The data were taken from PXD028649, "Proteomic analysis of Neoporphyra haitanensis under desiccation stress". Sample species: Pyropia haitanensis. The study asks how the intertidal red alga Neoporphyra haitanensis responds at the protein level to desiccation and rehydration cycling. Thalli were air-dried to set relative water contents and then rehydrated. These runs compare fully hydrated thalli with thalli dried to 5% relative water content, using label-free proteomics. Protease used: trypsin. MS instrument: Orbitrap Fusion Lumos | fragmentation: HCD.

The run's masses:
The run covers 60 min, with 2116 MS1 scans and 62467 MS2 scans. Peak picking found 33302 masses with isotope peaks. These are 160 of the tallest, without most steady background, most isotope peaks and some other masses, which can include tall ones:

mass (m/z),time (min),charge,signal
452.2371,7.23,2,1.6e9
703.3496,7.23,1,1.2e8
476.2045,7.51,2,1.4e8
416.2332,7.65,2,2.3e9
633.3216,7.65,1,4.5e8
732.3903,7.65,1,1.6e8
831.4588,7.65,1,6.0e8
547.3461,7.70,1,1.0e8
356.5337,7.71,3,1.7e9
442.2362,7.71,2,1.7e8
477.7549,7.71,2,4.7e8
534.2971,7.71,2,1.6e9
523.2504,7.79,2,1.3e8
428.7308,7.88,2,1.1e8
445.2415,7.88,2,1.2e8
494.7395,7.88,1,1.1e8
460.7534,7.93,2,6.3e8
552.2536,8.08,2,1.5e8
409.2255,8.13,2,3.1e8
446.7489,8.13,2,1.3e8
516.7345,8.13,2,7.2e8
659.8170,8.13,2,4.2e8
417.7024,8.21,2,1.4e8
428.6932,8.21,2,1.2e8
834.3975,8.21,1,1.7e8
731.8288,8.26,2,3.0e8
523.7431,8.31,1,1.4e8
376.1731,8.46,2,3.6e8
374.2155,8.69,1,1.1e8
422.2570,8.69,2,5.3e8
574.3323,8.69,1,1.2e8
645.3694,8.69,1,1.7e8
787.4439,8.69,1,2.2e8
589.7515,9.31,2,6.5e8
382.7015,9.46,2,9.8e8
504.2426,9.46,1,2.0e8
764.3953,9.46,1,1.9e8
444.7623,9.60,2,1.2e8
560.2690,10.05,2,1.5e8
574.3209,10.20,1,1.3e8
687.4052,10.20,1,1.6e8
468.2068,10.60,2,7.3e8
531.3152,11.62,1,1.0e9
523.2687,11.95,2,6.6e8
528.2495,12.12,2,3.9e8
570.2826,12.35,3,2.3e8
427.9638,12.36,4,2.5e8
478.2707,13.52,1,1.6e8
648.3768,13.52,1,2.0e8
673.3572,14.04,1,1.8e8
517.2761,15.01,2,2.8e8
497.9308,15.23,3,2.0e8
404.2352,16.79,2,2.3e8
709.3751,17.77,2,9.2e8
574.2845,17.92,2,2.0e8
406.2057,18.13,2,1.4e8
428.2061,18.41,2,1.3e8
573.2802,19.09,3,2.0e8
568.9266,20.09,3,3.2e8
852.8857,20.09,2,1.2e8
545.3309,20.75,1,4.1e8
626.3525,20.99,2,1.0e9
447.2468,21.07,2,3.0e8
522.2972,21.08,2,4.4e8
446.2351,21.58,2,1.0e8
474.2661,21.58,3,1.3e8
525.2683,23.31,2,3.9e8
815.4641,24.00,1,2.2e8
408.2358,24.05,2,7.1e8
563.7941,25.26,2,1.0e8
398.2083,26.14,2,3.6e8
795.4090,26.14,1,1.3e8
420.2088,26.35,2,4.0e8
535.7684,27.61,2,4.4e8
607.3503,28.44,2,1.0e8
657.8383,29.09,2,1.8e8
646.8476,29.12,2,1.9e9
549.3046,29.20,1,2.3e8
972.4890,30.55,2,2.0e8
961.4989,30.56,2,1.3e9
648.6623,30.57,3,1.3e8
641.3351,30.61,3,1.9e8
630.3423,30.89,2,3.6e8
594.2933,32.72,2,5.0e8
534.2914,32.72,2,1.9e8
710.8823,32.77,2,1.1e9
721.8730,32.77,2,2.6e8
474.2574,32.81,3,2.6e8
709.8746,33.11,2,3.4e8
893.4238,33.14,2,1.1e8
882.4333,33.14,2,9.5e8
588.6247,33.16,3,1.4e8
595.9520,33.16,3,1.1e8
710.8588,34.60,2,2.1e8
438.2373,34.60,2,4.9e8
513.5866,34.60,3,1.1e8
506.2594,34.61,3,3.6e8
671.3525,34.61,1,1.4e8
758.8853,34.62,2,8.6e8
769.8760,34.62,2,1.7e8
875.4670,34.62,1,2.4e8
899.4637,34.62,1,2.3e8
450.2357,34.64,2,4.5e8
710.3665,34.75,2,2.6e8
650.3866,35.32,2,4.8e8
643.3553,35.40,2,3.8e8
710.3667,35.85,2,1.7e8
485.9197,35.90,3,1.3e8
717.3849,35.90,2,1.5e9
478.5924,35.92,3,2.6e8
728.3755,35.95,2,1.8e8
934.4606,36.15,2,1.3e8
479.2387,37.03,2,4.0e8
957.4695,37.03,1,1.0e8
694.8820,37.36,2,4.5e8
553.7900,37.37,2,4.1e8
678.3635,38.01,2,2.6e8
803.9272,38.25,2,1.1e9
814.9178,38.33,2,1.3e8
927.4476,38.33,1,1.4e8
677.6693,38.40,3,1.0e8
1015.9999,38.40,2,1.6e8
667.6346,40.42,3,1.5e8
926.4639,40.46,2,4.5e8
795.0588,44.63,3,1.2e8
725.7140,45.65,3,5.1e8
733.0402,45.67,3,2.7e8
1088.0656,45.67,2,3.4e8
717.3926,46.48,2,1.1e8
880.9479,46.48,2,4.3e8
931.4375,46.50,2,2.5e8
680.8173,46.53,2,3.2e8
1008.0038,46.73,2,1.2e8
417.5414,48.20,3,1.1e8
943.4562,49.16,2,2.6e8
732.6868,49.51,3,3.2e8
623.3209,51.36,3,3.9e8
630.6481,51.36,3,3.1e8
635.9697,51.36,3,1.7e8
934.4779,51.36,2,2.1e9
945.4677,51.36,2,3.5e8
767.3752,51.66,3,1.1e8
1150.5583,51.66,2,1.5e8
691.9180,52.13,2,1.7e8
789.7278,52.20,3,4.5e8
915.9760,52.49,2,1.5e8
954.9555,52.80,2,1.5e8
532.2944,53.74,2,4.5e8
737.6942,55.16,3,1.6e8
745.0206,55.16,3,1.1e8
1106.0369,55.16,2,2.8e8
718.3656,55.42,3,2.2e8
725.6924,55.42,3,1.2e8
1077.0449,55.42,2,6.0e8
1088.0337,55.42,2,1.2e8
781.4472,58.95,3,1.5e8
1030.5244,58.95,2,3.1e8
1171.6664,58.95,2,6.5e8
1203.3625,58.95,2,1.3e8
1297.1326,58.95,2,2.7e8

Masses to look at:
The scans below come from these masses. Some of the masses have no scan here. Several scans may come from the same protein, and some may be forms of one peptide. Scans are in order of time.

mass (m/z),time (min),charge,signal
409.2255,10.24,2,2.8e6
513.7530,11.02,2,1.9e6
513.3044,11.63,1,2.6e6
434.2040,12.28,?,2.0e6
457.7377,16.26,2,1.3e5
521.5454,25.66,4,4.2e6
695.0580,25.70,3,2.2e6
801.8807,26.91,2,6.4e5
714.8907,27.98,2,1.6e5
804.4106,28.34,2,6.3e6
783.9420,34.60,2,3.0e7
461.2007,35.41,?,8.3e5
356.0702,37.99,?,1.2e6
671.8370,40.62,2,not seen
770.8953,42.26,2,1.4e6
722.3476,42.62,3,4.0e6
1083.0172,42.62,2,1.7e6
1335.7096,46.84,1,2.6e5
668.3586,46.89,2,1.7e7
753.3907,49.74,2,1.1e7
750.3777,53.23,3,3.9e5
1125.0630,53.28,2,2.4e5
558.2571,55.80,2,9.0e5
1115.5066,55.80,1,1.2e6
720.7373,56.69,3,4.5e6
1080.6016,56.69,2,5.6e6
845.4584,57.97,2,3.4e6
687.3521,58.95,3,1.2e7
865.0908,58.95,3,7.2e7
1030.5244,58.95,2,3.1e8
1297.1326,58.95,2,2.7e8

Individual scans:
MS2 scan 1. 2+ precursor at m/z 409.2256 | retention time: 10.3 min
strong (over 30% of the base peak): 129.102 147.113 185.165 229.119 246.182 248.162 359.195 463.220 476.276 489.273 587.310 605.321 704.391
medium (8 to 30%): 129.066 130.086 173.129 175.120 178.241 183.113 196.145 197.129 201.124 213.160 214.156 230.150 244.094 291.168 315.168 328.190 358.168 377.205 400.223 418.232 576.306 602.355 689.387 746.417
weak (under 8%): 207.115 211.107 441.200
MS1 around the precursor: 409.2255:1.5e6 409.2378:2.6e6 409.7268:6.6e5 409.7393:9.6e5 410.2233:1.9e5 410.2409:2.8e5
Ranked matches: {"AGSLAGDVK": "99%"}
Source protein: Uncharacterized protein (I4F81_002856, A0ACC3BQU8, Pyropia yezoensis)
Matched peaks:
mz,ion
147.113,y1
246.182,y2
418.232,y4
489.273,y5
602.355,y6
689.387,y7
746.417,y8
129.066,b2
400.223,b5
129.102,y1-H2O
130.086,y1-NH3

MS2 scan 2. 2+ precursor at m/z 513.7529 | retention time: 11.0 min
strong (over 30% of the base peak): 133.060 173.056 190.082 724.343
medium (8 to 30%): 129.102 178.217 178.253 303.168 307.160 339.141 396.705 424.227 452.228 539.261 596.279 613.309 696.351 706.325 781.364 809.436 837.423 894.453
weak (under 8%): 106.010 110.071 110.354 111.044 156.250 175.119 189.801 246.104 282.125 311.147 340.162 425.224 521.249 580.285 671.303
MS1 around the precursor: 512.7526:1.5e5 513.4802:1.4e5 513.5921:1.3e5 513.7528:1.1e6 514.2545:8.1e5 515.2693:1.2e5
Ranked matches: {"GSHGLSGQIGN": "99%"}
Source protein: C-phycocyanin alpha chain (cpcA, Q1XDA9, Pyropia yezoensis)
Matched peaks:
mz,ion
133.060,y1
190.082,y2
303.168,y3
282.125,b3
339.141,b4
452.228,b5
539.261,b6
596.279,b7
724.343,b8
837.423,b9
894.453,b10
173.056,y2-NH3
521.249,b6-H2O
706.325,b8-H2O
311.147,a4
696.351,a8
809.436,a9
110.071,imm(H)

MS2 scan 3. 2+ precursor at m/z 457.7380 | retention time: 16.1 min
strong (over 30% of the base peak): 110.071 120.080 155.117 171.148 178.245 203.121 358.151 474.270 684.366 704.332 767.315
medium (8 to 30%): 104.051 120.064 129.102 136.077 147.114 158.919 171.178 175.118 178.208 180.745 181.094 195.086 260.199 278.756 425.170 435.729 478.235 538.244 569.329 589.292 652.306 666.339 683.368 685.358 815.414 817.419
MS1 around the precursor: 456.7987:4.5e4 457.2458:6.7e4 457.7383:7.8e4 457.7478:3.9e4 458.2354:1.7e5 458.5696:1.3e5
Ranked matches: no peptide assigned

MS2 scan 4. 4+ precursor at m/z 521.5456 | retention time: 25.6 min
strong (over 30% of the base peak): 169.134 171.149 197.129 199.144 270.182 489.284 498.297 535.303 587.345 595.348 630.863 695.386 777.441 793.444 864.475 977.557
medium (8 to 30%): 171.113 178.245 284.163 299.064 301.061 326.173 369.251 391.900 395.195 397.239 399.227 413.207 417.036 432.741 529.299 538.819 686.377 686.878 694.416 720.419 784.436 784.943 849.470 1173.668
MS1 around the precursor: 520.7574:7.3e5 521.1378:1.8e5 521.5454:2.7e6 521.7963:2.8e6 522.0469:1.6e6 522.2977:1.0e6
Ranked matches: {"VVAVEPVESPVLSGGKPGPHK": "99%"}
Source protein: Uncharacterized protein (I4F81_009630, A0ACC3CA54, Pyropia yezoensis)
Matched peaks:
mz,ion
535.303,y5
720.419,y7
777.441,y8
864.475,y9
432.741,y9^2
977.557,y10
489.284,y10^2
538.819,y11^2
1173.668,y12
587.345,y12^2
391.900,y12^3
630.863,y13^2
695.386,y14^2
793.444,y16^2
529.299,y16^3
199.144,b2
270.182,b3
369.251,b4
498.297,b5
595.348,b6
694.416,b7
686.377,y14-H2O^2
686.878,y14-NH3^2
784.436,y16-H2O^2
171.149,a2
169.134,internal PV-CO
171.113,internal VA
197.129,internal PV
284.163,internal SPV
326.173,internal VEP
399.227,internal VAVE
413.207,internal PVES
784.943,y16-H2O^2 13C

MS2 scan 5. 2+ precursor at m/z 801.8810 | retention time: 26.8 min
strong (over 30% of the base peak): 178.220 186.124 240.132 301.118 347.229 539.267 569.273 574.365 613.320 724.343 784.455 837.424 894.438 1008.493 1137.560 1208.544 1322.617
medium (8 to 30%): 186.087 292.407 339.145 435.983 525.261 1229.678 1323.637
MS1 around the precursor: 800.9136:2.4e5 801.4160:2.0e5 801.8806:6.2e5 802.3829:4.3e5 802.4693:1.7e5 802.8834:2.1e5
Relative to scan 2, the neutral mass is about 576.26 Da heavier. The peaks in common include scan 2's b4, b6, b8, b9 and b10.
Ranked matches: {"GSHGLSGQIGNEANVY": "99%"}
Source protein: C-phycocyanin alpha chain (cpcA, Q1XDA9, Pyropia yezoensis)
Matched peaks:
mz,ion
339.145,b4
539.267,b6
724.343,b8
837.424,b9
894.438,b10
1008.493,b11
569.273,b12^2
1322.617,b14
186.087,internal GQ
301.118,internal GNE

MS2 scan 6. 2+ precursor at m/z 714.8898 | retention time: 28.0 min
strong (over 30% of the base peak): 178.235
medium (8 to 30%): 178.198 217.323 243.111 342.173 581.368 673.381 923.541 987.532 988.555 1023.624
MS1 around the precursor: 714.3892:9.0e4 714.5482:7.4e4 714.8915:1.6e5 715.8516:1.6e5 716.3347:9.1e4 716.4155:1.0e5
Ranked matches: {"QNVVGM(ox)TTPPVLR picked at isotope +1": "75%", "anything else": "25%"}
Source protein: Uncharacterized protein (I4F81_005175, A0ACC3BXH8, Pyropia yezoensis), if the peptide is right
Matched peaks:
mz,ion
581.368,y5
987.532,y9
243.111,b2
342.173,b3

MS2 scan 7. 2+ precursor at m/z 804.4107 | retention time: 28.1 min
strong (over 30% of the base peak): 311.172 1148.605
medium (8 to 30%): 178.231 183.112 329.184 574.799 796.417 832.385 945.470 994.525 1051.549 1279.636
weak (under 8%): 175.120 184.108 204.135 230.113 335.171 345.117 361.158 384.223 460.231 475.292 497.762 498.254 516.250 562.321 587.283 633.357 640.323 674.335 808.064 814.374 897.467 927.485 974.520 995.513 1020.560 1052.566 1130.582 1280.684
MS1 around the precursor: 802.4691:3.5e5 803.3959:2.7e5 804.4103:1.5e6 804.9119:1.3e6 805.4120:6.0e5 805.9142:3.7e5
Ranked matches: {"VTQMPGPTYASSAIGK": "99%"}
Source protein: C-phycocyanin alpha chain (cpcA, Q1XDA9, Pyropia yezoensis)
Matched peaks:
mz,ion
204.135,y2
475.292,y5
562.321,y6
633.357,y7
796.417,y8
897.467,y9
994.525,y10
497.762,y10^2
1051.549,y11
1148.605,y12
574.799,y12^2
1279.636,y13
640.323,y13^2
329.184,b3
460.231,b4
1130.582,y12-H2O
183.112,b2-H2O
311.172,b3-H2O
230.113,internal TQ
361.158,internal TQM
516.250,internal PGPTY
587.283,internal PGPTYA

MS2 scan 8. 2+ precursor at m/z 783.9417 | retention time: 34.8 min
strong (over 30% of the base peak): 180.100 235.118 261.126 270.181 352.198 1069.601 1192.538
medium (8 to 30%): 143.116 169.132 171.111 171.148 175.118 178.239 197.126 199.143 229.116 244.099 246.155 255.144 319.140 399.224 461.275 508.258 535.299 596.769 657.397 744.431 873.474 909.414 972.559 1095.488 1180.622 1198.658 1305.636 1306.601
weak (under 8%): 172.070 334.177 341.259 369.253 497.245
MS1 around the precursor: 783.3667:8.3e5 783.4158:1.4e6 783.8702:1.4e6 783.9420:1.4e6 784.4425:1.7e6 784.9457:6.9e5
Compared with scan 4, the neutral mass is about 516.28 Da lighter. Recurring here: scan 4's b2, b3 and b4. Moved by the same mass, divided by the ion's charge: that scan's y10 to 461.275 (y5 here), y12 to 657.397 (y7 here), y16^2 to 535.299 (y11^2 here).
Ranked matches: {"VVAVEPVESPVLSGGK": "99%"}
Source protein: Uncharacterized protein (I4F81_009630, A0ACC3CA54, Pyropia yezoensis)
Matched peaks:
mz,ion
461.275,y5
657.397,y7
744.431,y8
873.474,y9
972.559,y10
1069.601,y11
535.299,y11^2
1198.658,y12
199.143,b2
270.181,b3
369.253,b4
1180.622,y12-H2O
171.148,a2
341.259,a4
399.224,internal VAVE

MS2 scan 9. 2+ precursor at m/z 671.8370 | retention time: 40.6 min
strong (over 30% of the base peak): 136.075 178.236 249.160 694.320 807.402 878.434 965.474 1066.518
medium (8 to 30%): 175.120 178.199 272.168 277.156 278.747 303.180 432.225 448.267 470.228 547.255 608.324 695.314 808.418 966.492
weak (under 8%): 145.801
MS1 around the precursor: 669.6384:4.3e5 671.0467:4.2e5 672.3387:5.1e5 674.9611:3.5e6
Ranked matches: {"YLTSALFDEQR": "99%"}
Source protein: Uncharacterized protein (I4F81_009630, A0ACC3CA54, Pyropia yezoensis)
Matched peaks:
mz,ion
175.120,y1
303.180,y2
432.225,y3
547.255,y4
694.320,y5
807.402,y6
878.434,y7
965.474,y8
1066.518,y9
277.156,b2
249.160,a2
136.075,imm(Y)

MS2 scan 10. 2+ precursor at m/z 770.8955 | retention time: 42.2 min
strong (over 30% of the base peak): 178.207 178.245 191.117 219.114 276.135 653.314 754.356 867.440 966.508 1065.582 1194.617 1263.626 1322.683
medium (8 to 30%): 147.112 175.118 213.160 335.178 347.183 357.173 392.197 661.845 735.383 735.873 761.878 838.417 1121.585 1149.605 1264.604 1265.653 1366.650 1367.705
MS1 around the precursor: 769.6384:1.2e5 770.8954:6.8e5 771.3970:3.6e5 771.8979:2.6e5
Ranked matches: no reliable match

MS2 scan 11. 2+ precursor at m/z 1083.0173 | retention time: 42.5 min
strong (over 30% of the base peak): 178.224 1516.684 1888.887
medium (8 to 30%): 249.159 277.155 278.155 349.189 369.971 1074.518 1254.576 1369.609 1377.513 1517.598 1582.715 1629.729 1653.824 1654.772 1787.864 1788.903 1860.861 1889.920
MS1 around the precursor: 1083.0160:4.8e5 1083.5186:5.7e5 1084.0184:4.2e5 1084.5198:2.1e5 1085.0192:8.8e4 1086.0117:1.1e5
Compared with scan 9, the neutral mass is about 822.36 Da heavier. Recurring here: that scan's b2. Moved by the same mass: that scan's y3 to 1254.576 (y10 here), y4 to 1369.609 (y11 here), y5 to 1516.684 (y12 here), y6 to 1629.729 (y13 here), y9 to 1888.887 (y16 here).
Ranked matches: {"YLTSALFDEQREEAYAMK": "90%"}
Source protein: Uncharacterized protein (I4F81_009630, A0ACC3CA54, Pyropia yezoensis)
Matched peaks:
mz,ion
278.155,y2
349.189,y3
1254.576,y10
1369.609,y11
1516.684,y12
1629.729,y13
1888.887,y16
277.155,b2
1582.715,b13
249.159,a2
1074.518,precursor-NH3^2

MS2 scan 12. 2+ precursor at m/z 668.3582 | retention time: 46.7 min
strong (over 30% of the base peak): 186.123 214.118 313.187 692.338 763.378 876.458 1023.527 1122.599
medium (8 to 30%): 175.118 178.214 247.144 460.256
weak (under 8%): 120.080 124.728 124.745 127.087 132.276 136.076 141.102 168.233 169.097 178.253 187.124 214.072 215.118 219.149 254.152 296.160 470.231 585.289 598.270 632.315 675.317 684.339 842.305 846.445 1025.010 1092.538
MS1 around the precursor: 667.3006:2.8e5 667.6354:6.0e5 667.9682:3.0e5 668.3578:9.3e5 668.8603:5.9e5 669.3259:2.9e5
Ranked matches: {"NVVFIAPSFGER": "99%"}
Source protein: Uncharacterized protein (I4F81_009630, A0ACC3CA54, Pyropia yezoensis)
Matched peaks:
mz,ion
175.118,y1
692.338,y6
763.378,y7
876.458,y8
1023.527,y9
1122.599,y10
214.118,b2
313.187,b3
460.256,b4
675.317,y6-NH3
296.160,b3-NH3
186.123,a2
141.102,internal AP-CO
169.097,internal AP
219.149,internal VF-CO
247.144,internal VF
120.080,imm(F)

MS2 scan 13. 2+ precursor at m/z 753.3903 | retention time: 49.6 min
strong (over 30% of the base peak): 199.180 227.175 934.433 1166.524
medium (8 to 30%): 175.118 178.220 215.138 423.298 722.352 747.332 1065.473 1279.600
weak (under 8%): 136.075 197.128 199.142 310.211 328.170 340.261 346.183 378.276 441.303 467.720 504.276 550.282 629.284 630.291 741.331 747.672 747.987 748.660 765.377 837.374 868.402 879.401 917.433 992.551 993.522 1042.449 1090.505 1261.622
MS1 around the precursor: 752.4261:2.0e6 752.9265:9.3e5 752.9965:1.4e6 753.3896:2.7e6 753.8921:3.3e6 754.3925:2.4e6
Ranked matches: {"LILTMPDSMSIER": "99%"}
Source protein: Uncharacterized protein (I4F81_009630, A0ACC3CA54, Pyropia yezoensis)
Matched peaks:
mz,ion
175.118,y1
504.276,y4
722.352,y6
837.374,y7
934.433,y8
467.720,y8^2
1065.473,y9
1166.524,y10
1279.600,y11
227.175,b2
340.261,b3
441.303,b4
423.298,b4-H2O
199.180,a2
197.128,internal LT-H2O
215.138,internal LT

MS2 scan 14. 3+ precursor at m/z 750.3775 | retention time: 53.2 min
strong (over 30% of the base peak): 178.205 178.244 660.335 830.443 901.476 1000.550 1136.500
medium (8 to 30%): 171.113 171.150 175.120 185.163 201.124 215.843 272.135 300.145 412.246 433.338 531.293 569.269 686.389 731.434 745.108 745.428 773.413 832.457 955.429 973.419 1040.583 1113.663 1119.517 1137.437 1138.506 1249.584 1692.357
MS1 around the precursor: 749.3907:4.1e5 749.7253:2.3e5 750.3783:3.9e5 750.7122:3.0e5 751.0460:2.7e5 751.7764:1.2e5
Ranked matches: {"VVGATGPM(ox)DEYLVAGLEEINR": "90%"}
Source protein: C-phycocyanin alpha chain (cpcA, Q1XDA9, Pyropia yezoensis)
Matched peaks:
mz,ion
175.120,y1
531.293,y4
660.335,y5
773.413,y6
830.443,y7
901.476,y8
1000.550,y9
1136.500,b11
1249.584,b12
272.135,y2-NH3
955.429,b10-H2O
171.150,a2
171.113,internal VA

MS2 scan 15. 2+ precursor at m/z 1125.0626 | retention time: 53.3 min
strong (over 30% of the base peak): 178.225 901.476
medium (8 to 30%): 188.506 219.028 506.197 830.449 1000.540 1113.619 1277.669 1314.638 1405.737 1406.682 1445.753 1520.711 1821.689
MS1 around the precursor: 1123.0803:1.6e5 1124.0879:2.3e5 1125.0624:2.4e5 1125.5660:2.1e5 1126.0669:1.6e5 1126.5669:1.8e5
The same neutral mass as scan 14, in a different charge state and at about the same time. Shared peaks include scan 14's y7, y8 and y9.
Ranked matches: {"VVGATGPM(ox)DEYLVAGLEEINR": "90%"}
Source protein: C-phycocyanin alpha chain (cpcA, Q1XDA9, Pyropia yezoensis)
Matched peaks:
mz,ion
830.449,y7
901.476,y8
1000.540,y9
1113.619,y10
1405.737,y12

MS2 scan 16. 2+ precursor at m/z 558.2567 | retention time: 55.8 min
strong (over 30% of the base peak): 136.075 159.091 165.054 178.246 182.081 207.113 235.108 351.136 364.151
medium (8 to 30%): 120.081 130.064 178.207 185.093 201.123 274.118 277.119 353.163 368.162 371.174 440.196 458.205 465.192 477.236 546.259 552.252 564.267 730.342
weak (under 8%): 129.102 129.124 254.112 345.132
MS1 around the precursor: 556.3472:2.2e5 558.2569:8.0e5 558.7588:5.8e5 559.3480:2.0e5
Ranked matches: {"SFELSPSWY": "99%"}
Source protein: C-phycocyanin alpha chain (cpcA, Q1XDA9, Pyropia yezoensis)
Matched peaks:
mz,ion
182.081,y1
368.162,y2
552.252,y4
235.108,b2
364.151,b3
477.236,b4
564.267,b5
546.259,b5-H2O
730.342,b7-H2O
207.113,a2
185.093,internal SP
201.123,internal LS
274.118,internal SW
277.119,internal FE
353.163,internal PSW-H2O
371.174,internal PSW
458.205,internal SPSW
120.081,imm(F)
136.075,imm(Y)
159.091,imm(W)

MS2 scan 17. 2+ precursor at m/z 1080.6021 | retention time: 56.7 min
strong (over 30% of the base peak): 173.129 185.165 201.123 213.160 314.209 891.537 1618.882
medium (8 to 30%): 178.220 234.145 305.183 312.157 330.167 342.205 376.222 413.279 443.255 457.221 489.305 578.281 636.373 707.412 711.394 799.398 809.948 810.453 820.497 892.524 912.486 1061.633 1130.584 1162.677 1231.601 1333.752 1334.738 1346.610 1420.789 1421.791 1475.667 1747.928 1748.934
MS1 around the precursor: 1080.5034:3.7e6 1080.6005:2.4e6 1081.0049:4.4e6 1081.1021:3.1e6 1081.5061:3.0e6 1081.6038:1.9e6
Ranked matches: {"TVLVEPTSGNTGIALAFIAASK": "99%"}
Source protein: Uncharacterized protein (I4F81_009630, A0ACC3CA54, Pyropia yezoensis)
Matched peaks:
mz,ion
234.145,y2
305.183,y3
376.222,y4
489.305,y5
636.373,y6
707.412,y7
820.497,y8
891.537,y9
1061.633,y11
1162.677,y12
1333.752,y14
1420.789,y15
1618.882,y17
809.948,y17^2
1747.928,y18
201.123,b2
314.209,b3
413.279,b4
173.129,a2
185.165,internal VL-CO
213.160,internal VL
342.205,internal LVE
810.453,y17^2 13C
1421.791,y15 13C
1748.934,y18 13C

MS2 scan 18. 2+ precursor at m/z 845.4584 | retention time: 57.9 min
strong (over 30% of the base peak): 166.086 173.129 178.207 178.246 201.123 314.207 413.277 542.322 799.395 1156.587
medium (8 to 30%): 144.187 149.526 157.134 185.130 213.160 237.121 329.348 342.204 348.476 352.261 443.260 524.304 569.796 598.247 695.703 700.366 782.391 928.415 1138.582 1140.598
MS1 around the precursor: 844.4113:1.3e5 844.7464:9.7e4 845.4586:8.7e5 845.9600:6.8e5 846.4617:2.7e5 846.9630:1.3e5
Compared with scan 17, the neutral mass is about 470.29 Da lighter. The peaks in common include scan 17's b2, b3 and b4. Shifted by that mass: that scan's y6 to 166.086 (y1 here), y7 to 237.121 (y2 here).
Ranked matches: {"TVLVEPTSGNTGIALAF": "90%"}
Source protein: Uncharacterized protein (I4F81_009630, A0ACC3CA54, Pyropia yezoensis)
Matched peaks:
mz,ion
166.086,y1
237.121,y2
201.123,b2
314.207,b3
413.277,b4
542.322,b5
1156.587,b12
524.304,b5-H2O
1138.582,b12-H2O
173.129,a2
157.134,internal IA-CO
185.130,internal IA
213.160,internal VL
342.204,internal LVE

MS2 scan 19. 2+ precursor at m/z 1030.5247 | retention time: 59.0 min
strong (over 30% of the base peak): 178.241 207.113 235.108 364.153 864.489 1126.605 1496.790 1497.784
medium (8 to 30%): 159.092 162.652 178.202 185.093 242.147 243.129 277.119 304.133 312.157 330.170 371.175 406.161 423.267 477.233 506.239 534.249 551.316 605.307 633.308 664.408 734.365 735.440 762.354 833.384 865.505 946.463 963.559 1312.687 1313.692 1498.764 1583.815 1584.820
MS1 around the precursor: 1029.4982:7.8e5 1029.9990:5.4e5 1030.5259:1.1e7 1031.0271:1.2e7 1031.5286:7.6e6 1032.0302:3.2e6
Relative to scan 16, the neutral mass is about 944.54 Da heavier. The peaks in common include scan 16's b2, b3 and b4. Shifted by that mass: scan 16's y1 to 1126.605 (y9 here), y2 to 1312.687 (y10 here), y4 to 1496.790 (y12 here).
Ranked matches: {"SFELSPSWYVEALQYIK": "99%"}
Source protein: C-phycocyanin alpha chain (cpcA, Q1XDA9, Pyropia yezoensis)
Matched peaks:
mz,ion
423.267,y3
551.316,y4
664.408,y5
735.440,y6
864.489,y7
963.559,y8
1126.605,y9
1312.687,y10
1496.790,y12
1583.815,y13
235.108,b2
364.153,b3
477.233,b4
207.113,a2
185.093,internal SP
277.119,internal FE
371.175,internal PSW
633.308,internal PSWYV
159.092,imm(W)
1313.692,y10 13C
1497.784,y12 13C
1584.820,y13 13C

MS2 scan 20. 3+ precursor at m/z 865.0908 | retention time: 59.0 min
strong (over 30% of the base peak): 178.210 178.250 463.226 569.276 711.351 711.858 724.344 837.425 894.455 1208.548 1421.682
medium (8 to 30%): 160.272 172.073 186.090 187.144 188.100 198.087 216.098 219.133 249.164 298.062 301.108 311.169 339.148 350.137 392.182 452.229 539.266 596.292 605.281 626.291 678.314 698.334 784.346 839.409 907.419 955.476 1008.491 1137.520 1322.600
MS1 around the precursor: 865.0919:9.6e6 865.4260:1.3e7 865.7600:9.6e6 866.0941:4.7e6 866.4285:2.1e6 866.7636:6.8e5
Against scan 5, the neutral mass is about 990.50 Da heavier. The peaks in common include scan 5's b4, b6, b8, b9, b10, b11, b12^2 and b14.
Ranked matches: {"GSHGLSGQIGNEANVYLDYAINTLS": "99%"}
Source protein: C-phycocyanin alpha chain (cpcA, Q1XDA9, Pyropia yezoensis)
Matched peaks:
mz,ion
219.133,y2
339.148,b4
452.229,b5
539.266,b6
596.292,b7
724.344,b8
837.425,b9
894.455,b10
1008.491,b11
1137.520,b12
569.276,b12^2
1208.548,b13
1322.600,b14
1421.682,b15
711.351,b15^2
784.346,b16-NH3^2
172.073,internal GN
186.090,internal GQ
198.087,internal NT-H2O
216.098,internal NT
350.137,internal DYA
392.182,internal YLD
463.226,internal LDYA
711.858,b15^2 13C

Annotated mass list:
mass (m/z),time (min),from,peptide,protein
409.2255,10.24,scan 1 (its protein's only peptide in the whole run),AGSLAGDVK,Uncharacterized protein (A0ACC3BQU8) (rests on one peptide)
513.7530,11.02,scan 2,GSHGLSGQIGN,cpcA
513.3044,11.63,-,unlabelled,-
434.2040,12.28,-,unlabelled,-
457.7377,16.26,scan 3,unlabelled,-
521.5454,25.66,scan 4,VVAVEPVESPVLSGGKPGPHK,Uncharacterized protein (A0ACC3CA54)
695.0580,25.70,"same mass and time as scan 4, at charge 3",VVAVEPVESPVLSGGKPGPHK,Uncharacterized protein (A0ACC3CA54)
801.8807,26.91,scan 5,GSHGLSGQIGNEANVY,cpcA
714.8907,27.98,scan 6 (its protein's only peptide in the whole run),QNVVGM(ox)TTPPVLR picked at isotope +1 (uncertain),"Uncharacterized protein (A0ACC3BXH8), if the peptide is right (rests on one peptide)"
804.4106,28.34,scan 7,VTQMPGPTYASSAIGK,cpcA
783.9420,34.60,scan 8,VVAVEPVESPVLSGGK,Uncharacterized protein (A0ACC3CA54)
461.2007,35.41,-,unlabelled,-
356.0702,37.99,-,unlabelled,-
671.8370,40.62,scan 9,YLTSALFDEQR,Uncharacterized protein (A0ACC3CA54)
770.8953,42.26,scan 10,unlabelled,-
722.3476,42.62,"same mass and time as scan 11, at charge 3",YLTSALFDEQREEAYAMK,Uncharacterized protein (A0ACC3CA54)
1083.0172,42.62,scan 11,YLTSALFDEQREEAYAMK,Uncharacterized protein (A0ACC3CA54)
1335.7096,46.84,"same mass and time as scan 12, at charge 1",NVVFIAPSFGER,Uncharacterized protein (A0ACC3CA54)
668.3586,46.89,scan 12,NVVFIAPSFGER,Uncharacterized protein (A0ACC3CA54)
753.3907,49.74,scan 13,LILTMPDSMSIER,Uncharacterized protein (A0ACC3CA54)
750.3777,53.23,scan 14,VVGATGPM(ox)DEYLVAGLEEINR,cpcA
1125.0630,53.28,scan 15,VVGATGPM(ox)DEYLVAGLEEINR,cpcA
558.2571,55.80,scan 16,SFELSPSWY,cpcA
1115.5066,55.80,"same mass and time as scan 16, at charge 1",SFELSPSWY,cpcA
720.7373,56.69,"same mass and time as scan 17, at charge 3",TVLVEPTSGNTGIALAFIAASK,Uncharacterized protein (A0ACC3CA54)
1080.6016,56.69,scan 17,TVLVEPTSGNTGIALAFIAASK,Uncharacterized protein (A0ACC3CA54)
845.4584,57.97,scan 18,TVLVEPTSGNTGIALAF,Uncharacterized protein (A0ACC3CA54)
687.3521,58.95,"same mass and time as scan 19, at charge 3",SFELSPSWYVEALQYIK,cpcA
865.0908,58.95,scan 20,GSHGLSGQIGNEANVYLDYAINTLS,cpcA
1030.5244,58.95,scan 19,SFELSPSWYVEALQYIK,cpcA
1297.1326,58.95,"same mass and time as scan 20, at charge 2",GSHGLSGQIGNEANVYLDYAINTLS,cpcA

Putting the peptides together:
- Scans 2, 5, 7, 14, 15, 16, 19 and 20: 7 peptides of C-phycocyanin alpha chain (cpcA, Q1XDA9, Pyropia yezoensis). These scans cover residues 66-81 and 100-162 of its 162 residues.
- Scans 4, 8, 9, 11, 12, 13, 17 and 18: 8 peptides of Uncharacterized protein (I4F81_009630, A0ACC3CA54, Pyropia yezoensis). These scans cover residues 389-410, 414-426, 521-541 and 609-638 of its 640 residues.